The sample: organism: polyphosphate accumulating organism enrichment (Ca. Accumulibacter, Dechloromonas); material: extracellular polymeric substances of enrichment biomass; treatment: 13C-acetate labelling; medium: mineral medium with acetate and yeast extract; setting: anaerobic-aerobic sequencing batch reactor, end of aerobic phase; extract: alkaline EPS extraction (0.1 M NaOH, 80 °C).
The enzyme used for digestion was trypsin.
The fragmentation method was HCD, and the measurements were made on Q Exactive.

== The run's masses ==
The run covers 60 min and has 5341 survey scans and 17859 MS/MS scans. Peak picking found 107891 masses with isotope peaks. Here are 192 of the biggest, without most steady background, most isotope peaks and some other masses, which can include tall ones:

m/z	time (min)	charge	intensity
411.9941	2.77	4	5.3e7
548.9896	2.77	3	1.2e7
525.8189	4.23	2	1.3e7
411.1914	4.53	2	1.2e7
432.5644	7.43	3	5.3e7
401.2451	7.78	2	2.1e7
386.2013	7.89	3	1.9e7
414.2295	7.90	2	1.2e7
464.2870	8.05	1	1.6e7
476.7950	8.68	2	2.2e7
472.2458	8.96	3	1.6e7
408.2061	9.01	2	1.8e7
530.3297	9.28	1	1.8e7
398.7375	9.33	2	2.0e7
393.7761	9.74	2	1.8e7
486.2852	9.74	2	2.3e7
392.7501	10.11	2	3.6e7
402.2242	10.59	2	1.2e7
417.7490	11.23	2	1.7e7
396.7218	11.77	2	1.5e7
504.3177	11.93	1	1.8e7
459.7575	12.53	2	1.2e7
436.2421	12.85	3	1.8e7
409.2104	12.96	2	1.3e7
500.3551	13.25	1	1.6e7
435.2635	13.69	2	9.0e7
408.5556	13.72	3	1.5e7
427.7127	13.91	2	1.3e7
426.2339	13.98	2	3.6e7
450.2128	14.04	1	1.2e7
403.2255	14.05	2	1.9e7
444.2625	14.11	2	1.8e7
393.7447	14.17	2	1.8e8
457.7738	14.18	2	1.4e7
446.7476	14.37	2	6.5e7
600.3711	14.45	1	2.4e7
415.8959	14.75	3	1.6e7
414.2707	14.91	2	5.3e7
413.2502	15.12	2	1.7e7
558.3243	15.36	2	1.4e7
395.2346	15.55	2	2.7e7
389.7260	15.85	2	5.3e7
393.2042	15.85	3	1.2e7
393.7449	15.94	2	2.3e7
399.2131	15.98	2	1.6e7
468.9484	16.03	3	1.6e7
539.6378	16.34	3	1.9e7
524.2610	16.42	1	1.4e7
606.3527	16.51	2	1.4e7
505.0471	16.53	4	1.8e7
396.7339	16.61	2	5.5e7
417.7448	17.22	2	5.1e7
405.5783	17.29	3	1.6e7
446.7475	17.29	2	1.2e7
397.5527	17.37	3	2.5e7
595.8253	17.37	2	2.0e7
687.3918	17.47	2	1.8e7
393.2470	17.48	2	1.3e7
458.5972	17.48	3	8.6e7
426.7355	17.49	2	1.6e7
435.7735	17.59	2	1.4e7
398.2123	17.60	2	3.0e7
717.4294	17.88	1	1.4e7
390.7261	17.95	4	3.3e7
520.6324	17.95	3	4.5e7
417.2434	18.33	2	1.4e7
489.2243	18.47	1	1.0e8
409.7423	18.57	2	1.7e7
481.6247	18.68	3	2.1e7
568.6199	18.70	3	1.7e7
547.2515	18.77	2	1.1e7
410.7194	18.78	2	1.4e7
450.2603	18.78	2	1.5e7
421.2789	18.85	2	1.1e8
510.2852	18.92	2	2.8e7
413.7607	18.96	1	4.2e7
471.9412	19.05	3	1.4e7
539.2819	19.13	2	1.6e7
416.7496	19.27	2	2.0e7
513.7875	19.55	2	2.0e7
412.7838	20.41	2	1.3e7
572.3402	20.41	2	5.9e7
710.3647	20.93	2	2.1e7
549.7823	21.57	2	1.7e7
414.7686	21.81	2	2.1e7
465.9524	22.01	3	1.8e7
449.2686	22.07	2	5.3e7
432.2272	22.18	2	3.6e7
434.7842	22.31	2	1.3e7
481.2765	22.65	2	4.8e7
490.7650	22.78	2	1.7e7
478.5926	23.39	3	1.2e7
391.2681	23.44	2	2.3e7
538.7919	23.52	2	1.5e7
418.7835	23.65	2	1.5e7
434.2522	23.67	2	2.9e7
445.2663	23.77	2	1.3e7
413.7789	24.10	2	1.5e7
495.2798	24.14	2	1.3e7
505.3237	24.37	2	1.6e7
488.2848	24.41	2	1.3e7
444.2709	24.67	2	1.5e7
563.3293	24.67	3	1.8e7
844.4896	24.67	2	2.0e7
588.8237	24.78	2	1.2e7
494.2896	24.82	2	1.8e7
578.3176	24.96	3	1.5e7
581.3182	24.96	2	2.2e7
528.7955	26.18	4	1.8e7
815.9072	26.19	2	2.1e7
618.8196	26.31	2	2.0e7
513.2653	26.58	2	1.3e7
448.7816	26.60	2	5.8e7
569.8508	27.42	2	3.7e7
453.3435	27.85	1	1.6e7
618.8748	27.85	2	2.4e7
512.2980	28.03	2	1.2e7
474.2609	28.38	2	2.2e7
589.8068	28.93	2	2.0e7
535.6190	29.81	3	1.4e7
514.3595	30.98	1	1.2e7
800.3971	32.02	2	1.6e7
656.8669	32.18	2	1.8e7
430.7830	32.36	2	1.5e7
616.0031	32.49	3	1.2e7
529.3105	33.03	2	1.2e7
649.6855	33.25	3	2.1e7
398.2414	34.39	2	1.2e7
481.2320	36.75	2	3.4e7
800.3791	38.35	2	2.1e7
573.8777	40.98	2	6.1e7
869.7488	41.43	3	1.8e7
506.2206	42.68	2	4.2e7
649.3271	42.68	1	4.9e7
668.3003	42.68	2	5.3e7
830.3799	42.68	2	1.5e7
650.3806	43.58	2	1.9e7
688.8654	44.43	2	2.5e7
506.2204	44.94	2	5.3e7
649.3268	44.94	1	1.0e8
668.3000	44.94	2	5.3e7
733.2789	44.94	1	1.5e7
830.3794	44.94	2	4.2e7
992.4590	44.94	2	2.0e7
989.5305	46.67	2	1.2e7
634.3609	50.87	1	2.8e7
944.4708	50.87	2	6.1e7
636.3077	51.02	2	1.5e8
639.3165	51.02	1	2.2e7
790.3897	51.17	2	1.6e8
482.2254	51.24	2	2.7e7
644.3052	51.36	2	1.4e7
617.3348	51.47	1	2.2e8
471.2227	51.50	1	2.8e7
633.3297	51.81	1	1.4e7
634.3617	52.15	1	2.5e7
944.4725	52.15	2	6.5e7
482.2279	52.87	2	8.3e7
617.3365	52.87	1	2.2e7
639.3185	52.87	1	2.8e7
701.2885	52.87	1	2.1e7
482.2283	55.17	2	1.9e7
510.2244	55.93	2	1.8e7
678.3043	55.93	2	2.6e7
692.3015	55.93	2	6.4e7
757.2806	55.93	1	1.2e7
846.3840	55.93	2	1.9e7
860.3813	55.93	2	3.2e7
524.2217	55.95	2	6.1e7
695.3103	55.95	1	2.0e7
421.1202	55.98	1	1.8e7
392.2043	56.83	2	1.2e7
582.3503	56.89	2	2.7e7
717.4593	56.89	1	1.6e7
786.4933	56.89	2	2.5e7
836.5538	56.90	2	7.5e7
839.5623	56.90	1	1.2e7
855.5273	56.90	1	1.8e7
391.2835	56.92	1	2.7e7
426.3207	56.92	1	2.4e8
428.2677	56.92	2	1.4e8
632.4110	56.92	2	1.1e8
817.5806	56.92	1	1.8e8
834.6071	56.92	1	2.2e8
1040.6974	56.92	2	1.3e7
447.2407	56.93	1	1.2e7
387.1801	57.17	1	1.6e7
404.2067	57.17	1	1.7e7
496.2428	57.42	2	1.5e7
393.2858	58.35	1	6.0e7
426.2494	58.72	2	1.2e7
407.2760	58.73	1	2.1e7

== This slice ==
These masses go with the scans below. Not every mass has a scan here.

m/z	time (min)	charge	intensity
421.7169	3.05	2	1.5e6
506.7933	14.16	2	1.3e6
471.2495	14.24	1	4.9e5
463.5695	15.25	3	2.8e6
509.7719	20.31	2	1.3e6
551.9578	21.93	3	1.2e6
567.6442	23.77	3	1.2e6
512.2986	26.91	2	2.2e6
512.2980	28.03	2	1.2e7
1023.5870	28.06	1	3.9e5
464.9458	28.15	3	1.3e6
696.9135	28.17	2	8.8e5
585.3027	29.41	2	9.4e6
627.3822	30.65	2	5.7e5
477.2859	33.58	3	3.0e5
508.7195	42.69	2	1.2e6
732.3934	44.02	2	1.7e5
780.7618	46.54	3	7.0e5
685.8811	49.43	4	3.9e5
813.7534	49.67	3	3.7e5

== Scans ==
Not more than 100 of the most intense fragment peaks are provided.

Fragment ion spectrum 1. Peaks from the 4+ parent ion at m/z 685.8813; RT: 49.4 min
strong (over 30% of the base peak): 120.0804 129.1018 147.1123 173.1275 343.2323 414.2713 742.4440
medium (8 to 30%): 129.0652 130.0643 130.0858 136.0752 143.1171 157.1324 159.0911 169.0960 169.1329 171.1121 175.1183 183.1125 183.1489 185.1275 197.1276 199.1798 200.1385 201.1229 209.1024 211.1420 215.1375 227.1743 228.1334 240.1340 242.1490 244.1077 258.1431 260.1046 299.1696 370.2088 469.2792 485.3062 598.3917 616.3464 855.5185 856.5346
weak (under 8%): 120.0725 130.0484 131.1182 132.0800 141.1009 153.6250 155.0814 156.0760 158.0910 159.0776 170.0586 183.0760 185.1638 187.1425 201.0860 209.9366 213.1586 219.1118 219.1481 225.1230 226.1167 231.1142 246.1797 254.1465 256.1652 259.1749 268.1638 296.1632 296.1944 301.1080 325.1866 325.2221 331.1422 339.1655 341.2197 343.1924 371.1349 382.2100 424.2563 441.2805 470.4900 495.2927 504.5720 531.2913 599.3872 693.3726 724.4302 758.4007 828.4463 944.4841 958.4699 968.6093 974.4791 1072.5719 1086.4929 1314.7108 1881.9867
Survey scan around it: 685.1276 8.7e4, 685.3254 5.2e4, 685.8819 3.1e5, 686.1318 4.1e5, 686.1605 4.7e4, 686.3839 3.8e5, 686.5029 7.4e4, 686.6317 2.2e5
Candidates: unidentified

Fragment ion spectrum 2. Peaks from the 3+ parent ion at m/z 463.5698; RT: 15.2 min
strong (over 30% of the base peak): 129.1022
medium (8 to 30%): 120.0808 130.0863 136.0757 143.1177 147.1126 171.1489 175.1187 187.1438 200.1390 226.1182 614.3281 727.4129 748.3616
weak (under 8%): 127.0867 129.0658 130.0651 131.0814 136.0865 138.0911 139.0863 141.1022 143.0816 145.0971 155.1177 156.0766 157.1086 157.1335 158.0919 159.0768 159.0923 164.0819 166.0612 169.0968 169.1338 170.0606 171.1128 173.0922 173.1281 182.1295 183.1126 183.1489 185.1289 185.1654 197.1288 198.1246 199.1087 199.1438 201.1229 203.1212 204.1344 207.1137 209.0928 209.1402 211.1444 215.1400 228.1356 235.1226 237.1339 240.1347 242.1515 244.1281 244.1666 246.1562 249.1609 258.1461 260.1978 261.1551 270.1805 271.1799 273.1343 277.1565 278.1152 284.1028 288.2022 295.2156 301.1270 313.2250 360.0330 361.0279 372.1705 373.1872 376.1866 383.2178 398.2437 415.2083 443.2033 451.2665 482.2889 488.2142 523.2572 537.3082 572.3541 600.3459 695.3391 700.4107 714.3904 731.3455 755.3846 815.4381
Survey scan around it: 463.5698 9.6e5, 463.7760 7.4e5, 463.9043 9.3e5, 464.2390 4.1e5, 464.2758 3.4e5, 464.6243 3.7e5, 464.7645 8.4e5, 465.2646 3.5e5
Candidates:
* VVAAYHPQFDNK (prob. 0.90)
Fragment matches: Imm-F at 120.0808 | y1-H2O at 129.1022 | y1-NH3 at 130.0863 | y2^2 at 131.0814 | Imm-Y at 136.0757 | y1 at 147.1126 | a2 at 171.1489 | b2 at 199.1438 | int. VAA at 242.1515 | y2-NH3 at 244.1281 | y2 at 261.1551 | b3 at 270.1805 | int. PQF at 373.1872 | y3 at 376.1866 | int. AAYH at 443.2033 | int. PQFD at 488.2142 | y6 at 748.3616

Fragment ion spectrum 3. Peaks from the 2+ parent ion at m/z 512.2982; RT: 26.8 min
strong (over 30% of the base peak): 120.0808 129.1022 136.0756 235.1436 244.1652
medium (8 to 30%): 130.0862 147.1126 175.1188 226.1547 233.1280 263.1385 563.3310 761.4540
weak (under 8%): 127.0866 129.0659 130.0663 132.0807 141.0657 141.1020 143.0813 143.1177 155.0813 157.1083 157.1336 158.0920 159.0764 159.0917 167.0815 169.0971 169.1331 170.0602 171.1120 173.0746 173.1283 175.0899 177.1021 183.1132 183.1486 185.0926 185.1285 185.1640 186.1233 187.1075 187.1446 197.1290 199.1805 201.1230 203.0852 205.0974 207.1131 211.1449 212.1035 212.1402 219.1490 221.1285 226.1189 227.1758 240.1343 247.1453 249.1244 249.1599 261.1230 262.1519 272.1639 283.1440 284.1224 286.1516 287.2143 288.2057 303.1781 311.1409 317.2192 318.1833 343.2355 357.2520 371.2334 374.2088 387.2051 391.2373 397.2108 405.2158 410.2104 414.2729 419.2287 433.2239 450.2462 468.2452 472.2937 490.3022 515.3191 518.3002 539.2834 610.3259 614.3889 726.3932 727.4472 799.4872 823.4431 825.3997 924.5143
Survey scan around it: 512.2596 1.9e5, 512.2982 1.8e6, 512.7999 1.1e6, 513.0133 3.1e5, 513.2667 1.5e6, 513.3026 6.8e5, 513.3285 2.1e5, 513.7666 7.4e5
Candidates:
* VYFVTGLPK (prob. 0.99)
Fragment matches: Imm-F at 120.0808 | y1-H2O at 129.1022 | y1-NH3 at 130.0862 | Imm-Y at 136.0756 | int. TG-H2O at 141.0657 | int. GL-CO at 143.1177 | y1 at 147.1126 | int. TG at 159.0764 | int. GL at 171.1120 | int. VT-CO at 173.1283 | int. VT-H2O at 183.1132 | int. LP-CO at 183.1486 | int. VT at 201.1230 | int. LP at 211.1449 | int. FV-CO at 219.1490 | y2-H2O at 226.1547 | a2 at 235.1436 | y2 at 244.1652 | int. FV at 247.1453 | y5-H2O^2 at 249.1599 | b2 at 263.1385 | int. YF-CO at 283.1440 | int. YF at 311.1409 | y3 at 357.2520 | int. FVTG at 405.2158 | b3 at 410.2104 | y4 at 414.2729 | y5 at 515.3191 | b5 at 610.3259 | y6 at 614.3889 | y7 at 761.4540 | y8 at 924.5143

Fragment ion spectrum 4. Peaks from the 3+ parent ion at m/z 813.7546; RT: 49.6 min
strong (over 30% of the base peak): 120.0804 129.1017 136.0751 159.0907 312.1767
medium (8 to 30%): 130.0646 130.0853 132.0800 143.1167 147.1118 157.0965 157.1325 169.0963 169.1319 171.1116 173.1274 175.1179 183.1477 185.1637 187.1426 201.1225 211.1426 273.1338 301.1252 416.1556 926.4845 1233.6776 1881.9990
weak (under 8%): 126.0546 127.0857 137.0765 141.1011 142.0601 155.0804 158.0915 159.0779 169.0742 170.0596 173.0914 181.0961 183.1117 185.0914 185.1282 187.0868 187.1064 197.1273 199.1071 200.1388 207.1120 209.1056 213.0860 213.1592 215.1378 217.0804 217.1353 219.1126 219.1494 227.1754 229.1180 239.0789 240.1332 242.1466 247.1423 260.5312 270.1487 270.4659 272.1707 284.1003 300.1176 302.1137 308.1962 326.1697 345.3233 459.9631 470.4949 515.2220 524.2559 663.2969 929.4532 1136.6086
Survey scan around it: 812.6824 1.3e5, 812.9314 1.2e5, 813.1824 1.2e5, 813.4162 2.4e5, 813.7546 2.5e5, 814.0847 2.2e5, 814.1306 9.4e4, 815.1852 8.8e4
Candidates:
* NWDVFLSETLPPILAAFPDHR selected as M+1 (prob. 0.90)
Fragment matches: Imm-F at 120.0804 | y1-NH3 at 158.0915 | Imm-W at 159.0907 | y1 at 175.1179 | a2 at 273.1338 | b2-NH3 at 284.1003 | b2 at 301.1252 | int. LPP at 308.1962 | y2 at 312.1767 | b3 at 416.1556 | b4 at 515.2220 | y4 at 524.2559 | y8 at 926.4845 | y10 at 1136.6086 | y11 at 1233.6776

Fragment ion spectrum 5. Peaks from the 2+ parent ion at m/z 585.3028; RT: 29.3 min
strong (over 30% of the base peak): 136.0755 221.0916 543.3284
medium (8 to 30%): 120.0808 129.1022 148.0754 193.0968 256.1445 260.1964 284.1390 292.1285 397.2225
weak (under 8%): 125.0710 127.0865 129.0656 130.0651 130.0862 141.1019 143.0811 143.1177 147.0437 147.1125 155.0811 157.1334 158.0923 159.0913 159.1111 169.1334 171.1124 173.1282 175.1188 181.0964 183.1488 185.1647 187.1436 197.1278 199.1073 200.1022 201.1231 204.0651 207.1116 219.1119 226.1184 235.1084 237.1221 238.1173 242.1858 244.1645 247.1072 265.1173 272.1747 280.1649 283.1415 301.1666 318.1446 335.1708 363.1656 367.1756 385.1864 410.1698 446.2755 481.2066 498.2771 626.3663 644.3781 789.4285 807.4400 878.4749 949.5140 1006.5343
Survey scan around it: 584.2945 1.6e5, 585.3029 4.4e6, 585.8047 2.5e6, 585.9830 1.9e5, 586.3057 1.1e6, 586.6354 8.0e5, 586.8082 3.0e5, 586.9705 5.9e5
Candidates:
* YGAAYTPWLK (prob. 0.99)
Fragment matches: int. GA at 129.0656 | y1-H2O at 129.1022 | y1-NH3 at 130.0862 | Imm-Y at 136.0755 | int. AA at 143.0811 | y1 at 147.1125 | Imm-W at 159.0913 | int. TP-CO at 171.1124 | int. TP-H2O at 181.0964 | a2 at 193.0968 | int. TP at 199.1073 | int. GAA at 200.1022 | int. AY-CO at 207.1116 | b2 at 221.0916 | int. AY at 235.1084 | int. YT-CO at 237.1221 | y2-H2O at 242.1858 | int. YT-H2O at 247.1072 | int. PW-CO at 256.1445 | y2 at 260.1964 | int. YT at 265.1173 | int. PW at 284.1390 | b3 at 292.1285 | a4 at 335.1708 | b4 at 363.1656 | int. TPW-H2O at 367.1756 | int. TPW at 385.1864 | int. PWL at 397.2225 | y3 at 446.2755 | y4 at 543.3284 | y5-H2O at 626.3663 | y5 at 644.3781 | y6-H2O at 789.4285 | y6 at 807.4400 | y7 at 878.4749 | y8 at 949.5140 | y9 at 1006.5343

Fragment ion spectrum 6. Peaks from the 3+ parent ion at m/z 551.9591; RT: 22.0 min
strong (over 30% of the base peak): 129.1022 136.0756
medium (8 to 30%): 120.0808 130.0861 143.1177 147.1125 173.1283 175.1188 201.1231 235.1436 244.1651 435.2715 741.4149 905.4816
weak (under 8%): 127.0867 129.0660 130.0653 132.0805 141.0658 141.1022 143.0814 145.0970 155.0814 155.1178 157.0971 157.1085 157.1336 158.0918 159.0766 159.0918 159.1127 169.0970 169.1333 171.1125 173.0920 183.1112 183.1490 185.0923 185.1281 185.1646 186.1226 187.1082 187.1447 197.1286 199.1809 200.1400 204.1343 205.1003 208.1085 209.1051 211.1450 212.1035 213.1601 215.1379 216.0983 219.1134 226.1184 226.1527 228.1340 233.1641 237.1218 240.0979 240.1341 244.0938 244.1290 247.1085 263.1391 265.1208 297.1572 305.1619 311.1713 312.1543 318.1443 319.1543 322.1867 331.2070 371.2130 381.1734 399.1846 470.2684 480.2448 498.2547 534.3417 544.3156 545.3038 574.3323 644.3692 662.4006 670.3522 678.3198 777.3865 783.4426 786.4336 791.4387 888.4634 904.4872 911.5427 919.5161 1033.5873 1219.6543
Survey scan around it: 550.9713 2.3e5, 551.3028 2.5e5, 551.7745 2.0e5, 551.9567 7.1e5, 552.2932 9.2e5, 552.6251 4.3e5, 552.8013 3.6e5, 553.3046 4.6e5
Candidates:
* ATYVADKNEQVIFR (prob. 0.99)
Fragment matches: Imm-F at 120.0808 | Imm-Y at 136.0756 | a2 at 145.0970 | b2-H2O at 155.0814 | y1-H2O at 157.1085 | y1-NH3 at 158.0918 | b2 at 173.0920 | y1 at 175.1188 | y2-NH3 at 305.1619 | b3-H2O at 318.1443 | y2 at 322.1867 | y3 at 435.2715 | y4 at 534.3417 | y5 at 662.4006 | y6 at 791.4387 | y7-NH3 at 888.4634 | y7 at 905.4816 | y8 at 1033.5873 | y10 at 1219.6543

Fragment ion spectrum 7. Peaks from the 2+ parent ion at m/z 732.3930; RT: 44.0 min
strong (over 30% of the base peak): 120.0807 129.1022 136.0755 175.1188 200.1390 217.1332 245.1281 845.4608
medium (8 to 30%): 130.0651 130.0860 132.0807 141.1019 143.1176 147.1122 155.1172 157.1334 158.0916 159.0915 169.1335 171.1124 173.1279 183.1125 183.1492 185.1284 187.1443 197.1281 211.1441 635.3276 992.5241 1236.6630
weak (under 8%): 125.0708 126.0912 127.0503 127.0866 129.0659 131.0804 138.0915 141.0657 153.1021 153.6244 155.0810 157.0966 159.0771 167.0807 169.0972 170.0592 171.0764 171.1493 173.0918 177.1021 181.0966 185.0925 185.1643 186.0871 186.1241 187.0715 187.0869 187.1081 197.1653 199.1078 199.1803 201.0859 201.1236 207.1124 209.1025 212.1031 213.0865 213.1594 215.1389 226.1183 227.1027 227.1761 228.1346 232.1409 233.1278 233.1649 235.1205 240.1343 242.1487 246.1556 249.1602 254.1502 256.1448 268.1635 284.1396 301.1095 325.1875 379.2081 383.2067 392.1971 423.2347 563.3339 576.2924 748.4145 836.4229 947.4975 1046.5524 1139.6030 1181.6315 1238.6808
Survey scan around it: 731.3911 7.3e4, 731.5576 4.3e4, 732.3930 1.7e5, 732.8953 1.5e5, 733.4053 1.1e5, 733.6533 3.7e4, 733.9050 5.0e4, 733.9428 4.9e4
Candidates:
* NLPFFPLGFGQAR (prob. 0.99)
Fragment matches: Imm-F at 120.0807 | y1-NH3 at 158.0916 | y1 at 175.1188 | a2 at 200.1390 | b2 at 228.1346 | y2 at 246.1556 | int. PLG at 268.1635 | b3 at 325.1875 | int. PFF at 392.1971 | y8^2 at 423.2347 | y6 at 635.3276 | y7 at 748.4145 | y8 at 845.4608 | y9 at 992.5241 | y10 at 1139.6030 | y11 at 1236.6630

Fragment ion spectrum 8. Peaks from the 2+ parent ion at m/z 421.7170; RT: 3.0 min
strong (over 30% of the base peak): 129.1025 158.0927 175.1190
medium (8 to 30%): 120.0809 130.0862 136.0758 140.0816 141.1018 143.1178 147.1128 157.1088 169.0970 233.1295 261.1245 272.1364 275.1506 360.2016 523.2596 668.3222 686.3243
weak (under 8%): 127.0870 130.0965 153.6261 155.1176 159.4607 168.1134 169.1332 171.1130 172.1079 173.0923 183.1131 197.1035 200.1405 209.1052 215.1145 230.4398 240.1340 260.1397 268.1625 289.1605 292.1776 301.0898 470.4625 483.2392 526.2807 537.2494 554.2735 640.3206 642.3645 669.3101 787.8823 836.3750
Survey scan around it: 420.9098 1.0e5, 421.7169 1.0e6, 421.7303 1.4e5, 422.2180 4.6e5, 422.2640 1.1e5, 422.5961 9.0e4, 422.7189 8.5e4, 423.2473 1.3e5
Candidates:
* RYYAGGR (prob. 0.98)
Fragment matches: Imm-Y at 136.0758 | y1-H2O at 157.1088 | y1-NH3 at 158.0927 | y1 at 175.1190 | y2-NH3 at 215.1145 | y3-NH3 at 272.1364 | y3 at 289.1605 | a2 at 292.1776 | y4 at 360.2016 | b3 at 483.2392 | y5 at 523.2596 | a4 at 526.2807 | b4-NH3 at 537.2494 | b4 at 554.2735 | a6 at 640.3206 | b6 at 668.3222 | y6-NH3 at 669.3101 | y6 at 686.3243

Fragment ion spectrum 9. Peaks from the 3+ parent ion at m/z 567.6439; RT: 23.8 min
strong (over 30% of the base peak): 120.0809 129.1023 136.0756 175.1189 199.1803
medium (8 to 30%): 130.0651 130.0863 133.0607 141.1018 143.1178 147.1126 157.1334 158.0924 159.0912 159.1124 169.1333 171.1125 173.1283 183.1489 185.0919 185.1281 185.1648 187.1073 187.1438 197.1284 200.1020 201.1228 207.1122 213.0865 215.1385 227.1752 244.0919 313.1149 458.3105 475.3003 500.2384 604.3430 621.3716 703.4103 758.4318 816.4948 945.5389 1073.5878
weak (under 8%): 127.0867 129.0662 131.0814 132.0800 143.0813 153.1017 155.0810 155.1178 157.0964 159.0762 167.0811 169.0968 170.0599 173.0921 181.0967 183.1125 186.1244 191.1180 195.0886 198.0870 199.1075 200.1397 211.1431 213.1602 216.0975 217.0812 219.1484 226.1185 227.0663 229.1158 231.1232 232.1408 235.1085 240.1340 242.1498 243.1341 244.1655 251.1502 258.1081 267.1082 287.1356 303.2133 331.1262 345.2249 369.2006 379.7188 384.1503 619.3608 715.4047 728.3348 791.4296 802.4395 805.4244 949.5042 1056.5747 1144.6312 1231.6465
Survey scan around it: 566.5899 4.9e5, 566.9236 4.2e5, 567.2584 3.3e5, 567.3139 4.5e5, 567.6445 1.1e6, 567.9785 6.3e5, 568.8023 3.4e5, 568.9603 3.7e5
Candidates:
* LIDQSAQEIVETAKR (prob. 0.99)
Fragment matches: y1-NH3 at 158.0924 | y1 at 175.1189 | a2 at 199.1803 | b2 at 227.1752 | int. QSA at 287.1356 | y2 at 303.2133 | int. DQS-H2O at 313.1149 | int. DQS at 331.1262 | y4 at 475.3003 | y5 at 604.3430 | y6 at 703.4103 | y7 at 816.4948 | y8 at 945.5389 | y9-NH3 at 1056.5747 | y9 at 1073.5878 | y10 at 1144.6312

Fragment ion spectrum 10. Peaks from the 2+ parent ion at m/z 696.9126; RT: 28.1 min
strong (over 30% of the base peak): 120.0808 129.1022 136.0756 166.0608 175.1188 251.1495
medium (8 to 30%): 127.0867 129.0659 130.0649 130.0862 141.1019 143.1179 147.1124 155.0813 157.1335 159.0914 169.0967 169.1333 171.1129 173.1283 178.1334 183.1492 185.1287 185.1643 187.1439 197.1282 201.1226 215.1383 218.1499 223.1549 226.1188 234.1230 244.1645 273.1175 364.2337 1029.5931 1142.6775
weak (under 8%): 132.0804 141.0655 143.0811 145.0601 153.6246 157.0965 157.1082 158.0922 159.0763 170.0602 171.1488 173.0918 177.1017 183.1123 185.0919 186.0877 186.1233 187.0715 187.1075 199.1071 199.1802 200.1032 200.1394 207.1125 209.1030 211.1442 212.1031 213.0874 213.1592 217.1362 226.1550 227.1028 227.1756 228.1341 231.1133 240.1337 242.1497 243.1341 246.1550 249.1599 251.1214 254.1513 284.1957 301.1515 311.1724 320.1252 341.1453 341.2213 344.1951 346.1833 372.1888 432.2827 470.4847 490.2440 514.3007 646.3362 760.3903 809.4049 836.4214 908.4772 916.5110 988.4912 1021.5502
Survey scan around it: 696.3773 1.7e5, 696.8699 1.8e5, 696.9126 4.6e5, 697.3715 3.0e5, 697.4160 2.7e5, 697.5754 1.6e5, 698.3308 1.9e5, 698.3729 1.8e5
Candidates:
* IHIINLEQTLAK (prob. 0.99)
Fragment matches: y1-H2O at 129.1022 | y1-NH3 at 130.0862 | y1 at 147.1124 | y2-H2O at 200.1394 | y2-NH3 at 201.1226 | y2 at 218.1499 | a2 at 223.1549 | b2 at 251.1495 | b3 at 364.2337 | y4 at 432.2827 | y8 at 916.5110 | y9 at 1029.5931 | y10 at 1142.6775

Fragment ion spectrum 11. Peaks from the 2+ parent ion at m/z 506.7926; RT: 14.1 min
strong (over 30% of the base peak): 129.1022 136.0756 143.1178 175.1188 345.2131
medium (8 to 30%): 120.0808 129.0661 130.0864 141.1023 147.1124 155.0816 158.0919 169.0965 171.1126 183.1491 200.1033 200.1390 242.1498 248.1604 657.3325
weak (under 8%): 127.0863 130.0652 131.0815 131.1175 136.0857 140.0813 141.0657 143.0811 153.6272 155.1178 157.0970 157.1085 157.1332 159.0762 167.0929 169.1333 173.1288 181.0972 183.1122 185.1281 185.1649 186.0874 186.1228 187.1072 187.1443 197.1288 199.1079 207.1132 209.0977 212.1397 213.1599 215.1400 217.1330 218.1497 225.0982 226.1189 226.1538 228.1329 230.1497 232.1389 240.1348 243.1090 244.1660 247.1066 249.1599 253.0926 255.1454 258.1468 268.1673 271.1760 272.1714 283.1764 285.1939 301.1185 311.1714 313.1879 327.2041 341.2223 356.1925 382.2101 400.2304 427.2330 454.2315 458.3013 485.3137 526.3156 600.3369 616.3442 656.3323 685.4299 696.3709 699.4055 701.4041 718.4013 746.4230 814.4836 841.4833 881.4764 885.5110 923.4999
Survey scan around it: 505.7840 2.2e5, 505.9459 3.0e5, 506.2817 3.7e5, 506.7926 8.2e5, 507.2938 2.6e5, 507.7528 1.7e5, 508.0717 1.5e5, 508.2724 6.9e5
Candidates:
* AGAQNIIPTK (prob. 0.90)
Fragment matches: b2 at 129.0661 | y1-H2O at 129.1022 | y1-NH3 at 130.0864 | y1 at 147.1124 | b3 at 200.1033 | y2-H2O at 230.1497 | y2 at 248.1604 | y3-H2O at 327.2041 | y3 at 345.2131 | y4 at 458.3013 | y6 at 685.4299

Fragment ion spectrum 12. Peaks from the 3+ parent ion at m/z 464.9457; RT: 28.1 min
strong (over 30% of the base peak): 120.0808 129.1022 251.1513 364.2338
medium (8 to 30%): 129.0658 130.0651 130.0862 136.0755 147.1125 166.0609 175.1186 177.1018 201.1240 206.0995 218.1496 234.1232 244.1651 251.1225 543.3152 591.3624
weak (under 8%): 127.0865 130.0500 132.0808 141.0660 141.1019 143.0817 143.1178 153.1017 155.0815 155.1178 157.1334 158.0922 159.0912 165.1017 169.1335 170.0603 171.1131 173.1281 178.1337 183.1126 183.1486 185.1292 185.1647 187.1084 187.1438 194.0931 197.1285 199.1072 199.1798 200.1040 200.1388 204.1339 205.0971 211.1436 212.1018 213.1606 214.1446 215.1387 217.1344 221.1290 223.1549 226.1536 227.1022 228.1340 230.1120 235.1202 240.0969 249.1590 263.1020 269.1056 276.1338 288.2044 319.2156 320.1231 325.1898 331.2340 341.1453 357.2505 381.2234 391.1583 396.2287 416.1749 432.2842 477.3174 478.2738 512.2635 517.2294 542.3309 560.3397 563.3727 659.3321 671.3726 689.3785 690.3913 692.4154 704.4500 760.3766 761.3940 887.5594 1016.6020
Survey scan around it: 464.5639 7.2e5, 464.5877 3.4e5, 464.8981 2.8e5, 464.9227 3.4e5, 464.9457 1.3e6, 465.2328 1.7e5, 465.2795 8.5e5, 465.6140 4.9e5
Same neutral mass as scan 10, at another charge and at about the same time. Shared peaks include that scan's b2, b3, y1, y2 and y4.
Candidates:
* IHIINLEQTLAK (prob. 0.99)
Fragment matches: y1-H2O at 129.1022 | y1-NH3 at 130.0862 | y1 at 147.1125 | y2-H2O at 200.1388 | y2-NH3 at 201.1240 | y2 at 218.1496 | a2 at 223.1549 | b2 at 251.1513 | y3 at 331.2340 | b3 at 364.2338 | y4 at 432.2842 | b4 at 477.3174 | int. HIIN at 478.2738 | y5-H2O at 542.3309 | y5-NH3 at 543.3152 | y5 at 560.3397 | b5 at 591.3624 | y6-H2O at 671.3726 | y6 at 689.3785 | b6 at 704.4500

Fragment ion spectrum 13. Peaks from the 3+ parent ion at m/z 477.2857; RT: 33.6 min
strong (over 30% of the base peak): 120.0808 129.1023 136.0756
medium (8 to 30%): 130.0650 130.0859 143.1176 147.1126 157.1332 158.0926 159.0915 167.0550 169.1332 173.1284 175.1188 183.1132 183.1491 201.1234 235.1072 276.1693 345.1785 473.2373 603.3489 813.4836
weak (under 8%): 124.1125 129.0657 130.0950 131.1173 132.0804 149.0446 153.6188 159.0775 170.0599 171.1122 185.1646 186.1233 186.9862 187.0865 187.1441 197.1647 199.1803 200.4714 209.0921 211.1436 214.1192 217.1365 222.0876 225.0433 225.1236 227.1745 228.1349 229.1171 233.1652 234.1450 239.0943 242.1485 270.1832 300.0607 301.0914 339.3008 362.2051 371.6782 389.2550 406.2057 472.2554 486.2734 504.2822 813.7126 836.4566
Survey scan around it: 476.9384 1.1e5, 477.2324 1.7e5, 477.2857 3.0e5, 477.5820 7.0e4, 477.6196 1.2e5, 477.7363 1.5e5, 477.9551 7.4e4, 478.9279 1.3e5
Candidates:
* IDFKLPILQQSK (prob. 0.95)
Fragment matches: Imm-F at 120.0808 | y1-H2O at 129.1023 | y1-NH3 at 130.0859 | y1 at 147.1126 | a2 at 201.1234 | b2 at 229.1171 | y2 at 234.1450 | y3-NH3 at 345.1785 | y3 at 362.2051 | int. FKL at 389.2550 | y4-H2O at 472.2554 | y4-NH3 at 473.2373 | b4-H2O at 486.2734 | b4 at 504.2822 | y5 at 603.3489 | y7 at 813.4836

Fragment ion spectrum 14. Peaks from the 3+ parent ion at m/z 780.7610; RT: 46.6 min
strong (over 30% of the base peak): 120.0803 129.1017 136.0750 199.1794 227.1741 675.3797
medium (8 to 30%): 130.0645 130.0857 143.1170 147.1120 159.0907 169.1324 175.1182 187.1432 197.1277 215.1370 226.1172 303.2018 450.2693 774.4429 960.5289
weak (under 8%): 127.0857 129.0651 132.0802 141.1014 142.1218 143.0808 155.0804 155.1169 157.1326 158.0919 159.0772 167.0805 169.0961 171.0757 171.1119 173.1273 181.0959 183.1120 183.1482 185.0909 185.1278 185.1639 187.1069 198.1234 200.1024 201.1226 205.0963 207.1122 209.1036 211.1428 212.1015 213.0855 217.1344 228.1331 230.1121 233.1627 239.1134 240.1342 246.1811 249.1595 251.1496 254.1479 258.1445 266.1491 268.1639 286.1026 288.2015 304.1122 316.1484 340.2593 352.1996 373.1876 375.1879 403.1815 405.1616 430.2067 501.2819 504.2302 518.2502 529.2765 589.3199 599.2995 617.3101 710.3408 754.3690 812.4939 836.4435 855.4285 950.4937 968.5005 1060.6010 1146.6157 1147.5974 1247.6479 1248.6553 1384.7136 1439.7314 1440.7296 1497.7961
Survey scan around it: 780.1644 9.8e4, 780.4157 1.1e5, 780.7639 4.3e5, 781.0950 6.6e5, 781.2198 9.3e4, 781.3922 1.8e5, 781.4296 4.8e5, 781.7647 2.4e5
Candidates:
* ILLTSTDVIHTWWVPQFGVK (prob. 0.99)
Fragment matches: Imm-F at 120.0803 | y1-H2O at 129.1017 | y1-NH3 at 130.0857 | y1 at 147.1120 | Imm-W at 159.0907 | int. VP-CO at 169.1324 | int. LT-CO at 187.1432 | int. VP at 197.1277 | int. PQ-CO at 198.1234 | a2 at 199.1794 | int. FG at 205.0963 | int. LT at 215.1370 | int. PQ at 226.1172 | b2 at 227.1741 | int. HT at 239.1134 | y2 at 246.1811 | int. IH at 251.1496 | int. STD-H2O at 286.1026 | y3 at 303.2018 | int. STD at 304.1122 | int. TDV at 316.1484 | b3 at 340.2593 | int. IHT at 352.1996 | int. PQF at 373.1876 | int. STDV at 403.1815 | int. TSTD at 405.1616 | int. PQFG at 430.2067 | y4 at 450.2693 | int. PQFGV at 529.2765 | y6 at 675.3797 | y7 at 774.4429 | y16^2 at 950.4937 | y8 at 960.5289 | y9 at 1146.6157 | y10 at 1247.6479 | y10+i at 1248.6553 | y11 at 1384.7136 | y12 at 1497.7961

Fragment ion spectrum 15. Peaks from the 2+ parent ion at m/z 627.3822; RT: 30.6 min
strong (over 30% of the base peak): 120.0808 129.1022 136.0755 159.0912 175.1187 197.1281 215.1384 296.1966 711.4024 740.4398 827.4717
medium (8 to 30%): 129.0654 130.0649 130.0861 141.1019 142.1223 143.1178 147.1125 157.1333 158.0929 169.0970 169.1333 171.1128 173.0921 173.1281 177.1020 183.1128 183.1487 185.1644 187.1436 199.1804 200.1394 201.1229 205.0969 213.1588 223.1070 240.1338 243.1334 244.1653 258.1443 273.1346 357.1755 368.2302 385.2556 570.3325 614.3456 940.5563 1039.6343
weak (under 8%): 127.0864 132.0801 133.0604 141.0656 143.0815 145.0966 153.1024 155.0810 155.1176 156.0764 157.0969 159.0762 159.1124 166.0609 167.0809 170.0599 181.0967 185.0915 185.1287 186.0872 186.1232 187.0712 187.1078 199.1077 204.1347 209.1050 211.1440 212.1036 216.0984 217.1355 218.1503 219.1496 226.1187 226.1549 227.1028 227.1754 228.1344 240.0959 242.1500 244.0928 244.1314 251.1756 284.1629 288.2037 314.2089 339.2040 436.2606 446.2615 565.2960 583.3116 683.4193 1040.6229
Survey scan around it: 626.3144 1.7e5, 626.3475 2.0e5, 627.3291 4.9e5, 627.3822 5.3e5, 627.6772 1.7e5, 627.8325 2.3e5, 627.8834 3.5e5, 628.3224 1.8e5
Candidates:
* ITVLSGLGQPLR (prob. 0.99)
Fragment matches: y1-NH3 at 158.0929 | y1 at 175.1187 | a2 at 187.1436 | b2-H2O at 197.1281 | b2 at 215.1384 | int. GLG at 228.1344 | int. LSG-H2O at 240.1338 | int. LSG at 258.1443 | y2 at 288.2037 | b3-H2O at 296.1966 | b3 at 314.2089 | int. QPL at 339.2040 | y3-NH3 at 368.2302 | y3 at 385.2556 | y5 at 570.3325 | y6 at 683.4193 | y7 at 740.4398 | y8 at 827.4717 | y9 at 940.5563 | y10 at 1039.6343

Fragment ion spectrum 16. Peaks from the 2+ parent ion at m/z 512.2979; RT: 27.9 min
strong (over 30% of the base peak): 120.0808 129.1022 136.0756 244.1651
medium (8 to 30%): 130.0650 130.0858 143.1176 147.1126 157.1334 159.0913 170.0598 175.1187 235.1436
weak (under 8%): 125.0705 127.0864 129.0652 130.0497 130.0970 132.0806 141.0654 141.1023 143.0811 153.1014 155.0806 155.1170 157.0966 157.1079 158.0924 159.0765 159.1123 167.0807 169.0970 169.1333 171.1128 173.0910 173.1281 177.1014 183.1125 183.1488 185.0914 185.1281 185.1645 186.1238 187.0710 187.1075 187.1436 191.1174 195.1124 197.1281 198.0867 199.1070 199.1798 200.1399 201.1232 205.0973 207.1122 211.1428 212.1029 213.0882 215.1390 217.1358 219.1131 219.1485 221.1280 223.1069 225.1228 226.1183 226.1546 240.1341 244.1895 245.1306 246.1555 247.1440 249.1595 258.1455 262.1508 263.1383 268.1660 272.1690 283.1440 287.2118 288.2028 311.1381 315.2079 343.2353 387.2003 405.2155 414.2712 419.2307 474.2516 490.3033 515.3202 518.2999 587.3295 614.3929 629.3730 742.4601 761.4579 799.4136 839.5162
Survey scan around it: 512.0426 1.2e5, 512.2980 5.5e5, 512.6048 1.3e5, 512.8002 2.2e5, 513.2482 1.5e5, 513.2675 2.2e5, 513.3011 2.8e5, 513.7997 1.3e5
The same precursor as scan 3. Recurring here: scan 3's b2, y1, y2, y4, y5, y6 and y7.
Candidates:
* VYFVTGLPK (prob. 0.99)
Fragment matches: Imm-F at 120.0808 | y1-H2O at 129.1022 | y1-NH3 at 130.0858 | Imm-Y at 136.0756 | int. TG-H2O at 141.0654 | int. GL-CO at 143.1176 | y1 at 147.1126 | int. TG at 159.0765 | int. GL at 171.1128 | int. VT-CO at 173.1281 | int. VT-H2O at 183.1125 | int. LP-CO at 183.1488 | int. VT at 201.1232 | int. LP at 211.1428 | int. FV-CO at 219.1485 | y2-H2O at 226.1546 | a2 at 235.1436 | int. VTG-H2O at 240.1341 | y2 at 244.1651 | b2-H2O at 245.1306 | int. FV at 247.1440 | y5-H2O^2 at 249.1595 | int. VTG at 258.1455 | b2 at 263.1383 | int. GLP at 268.1660 | int. YF-CO at 283.1440 | int. YF at 311.1381 | int. FVTG at 405.2155 | y4 at 414.2712 | y5 at 515.3202 | y6 at 614.3929 | y7 at 761.4579

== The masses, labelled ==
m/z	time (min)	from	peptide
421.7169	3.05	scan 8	RYYAGGR
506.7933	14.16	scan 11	AGAQNIIPTK
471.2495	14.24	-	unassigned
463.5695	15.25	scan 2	VVAAYHPQFDNK
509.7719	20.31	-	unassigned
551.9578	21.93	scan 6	ATYVADKNEQVIFR
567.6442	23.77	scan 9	LIDQSAQEIVETAKR
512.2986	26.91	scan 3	VYFVTGLPK
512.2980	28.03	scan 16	VYFVTGLPK
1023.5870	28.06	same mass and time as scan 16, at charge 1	VYFVTGLPK
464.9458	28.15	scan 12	IHIINLEQTLAK
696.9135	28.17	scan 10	IHIINLEQTLAK
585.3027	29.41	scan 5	YGAAYTPWLK
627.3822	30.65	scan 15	ITVLSGLGQPLR
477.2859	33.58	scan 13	IDFKLPILQQSK
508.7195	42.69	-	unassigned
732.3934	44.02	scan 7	NLPFFPLGFGQAR
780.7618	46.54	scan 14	ILLTSTDVIHTWWVPQFGVK
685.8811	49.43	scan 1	unassigned
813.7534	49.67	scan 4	NWDVFLSETLPPILAAFPDHR selected as M+1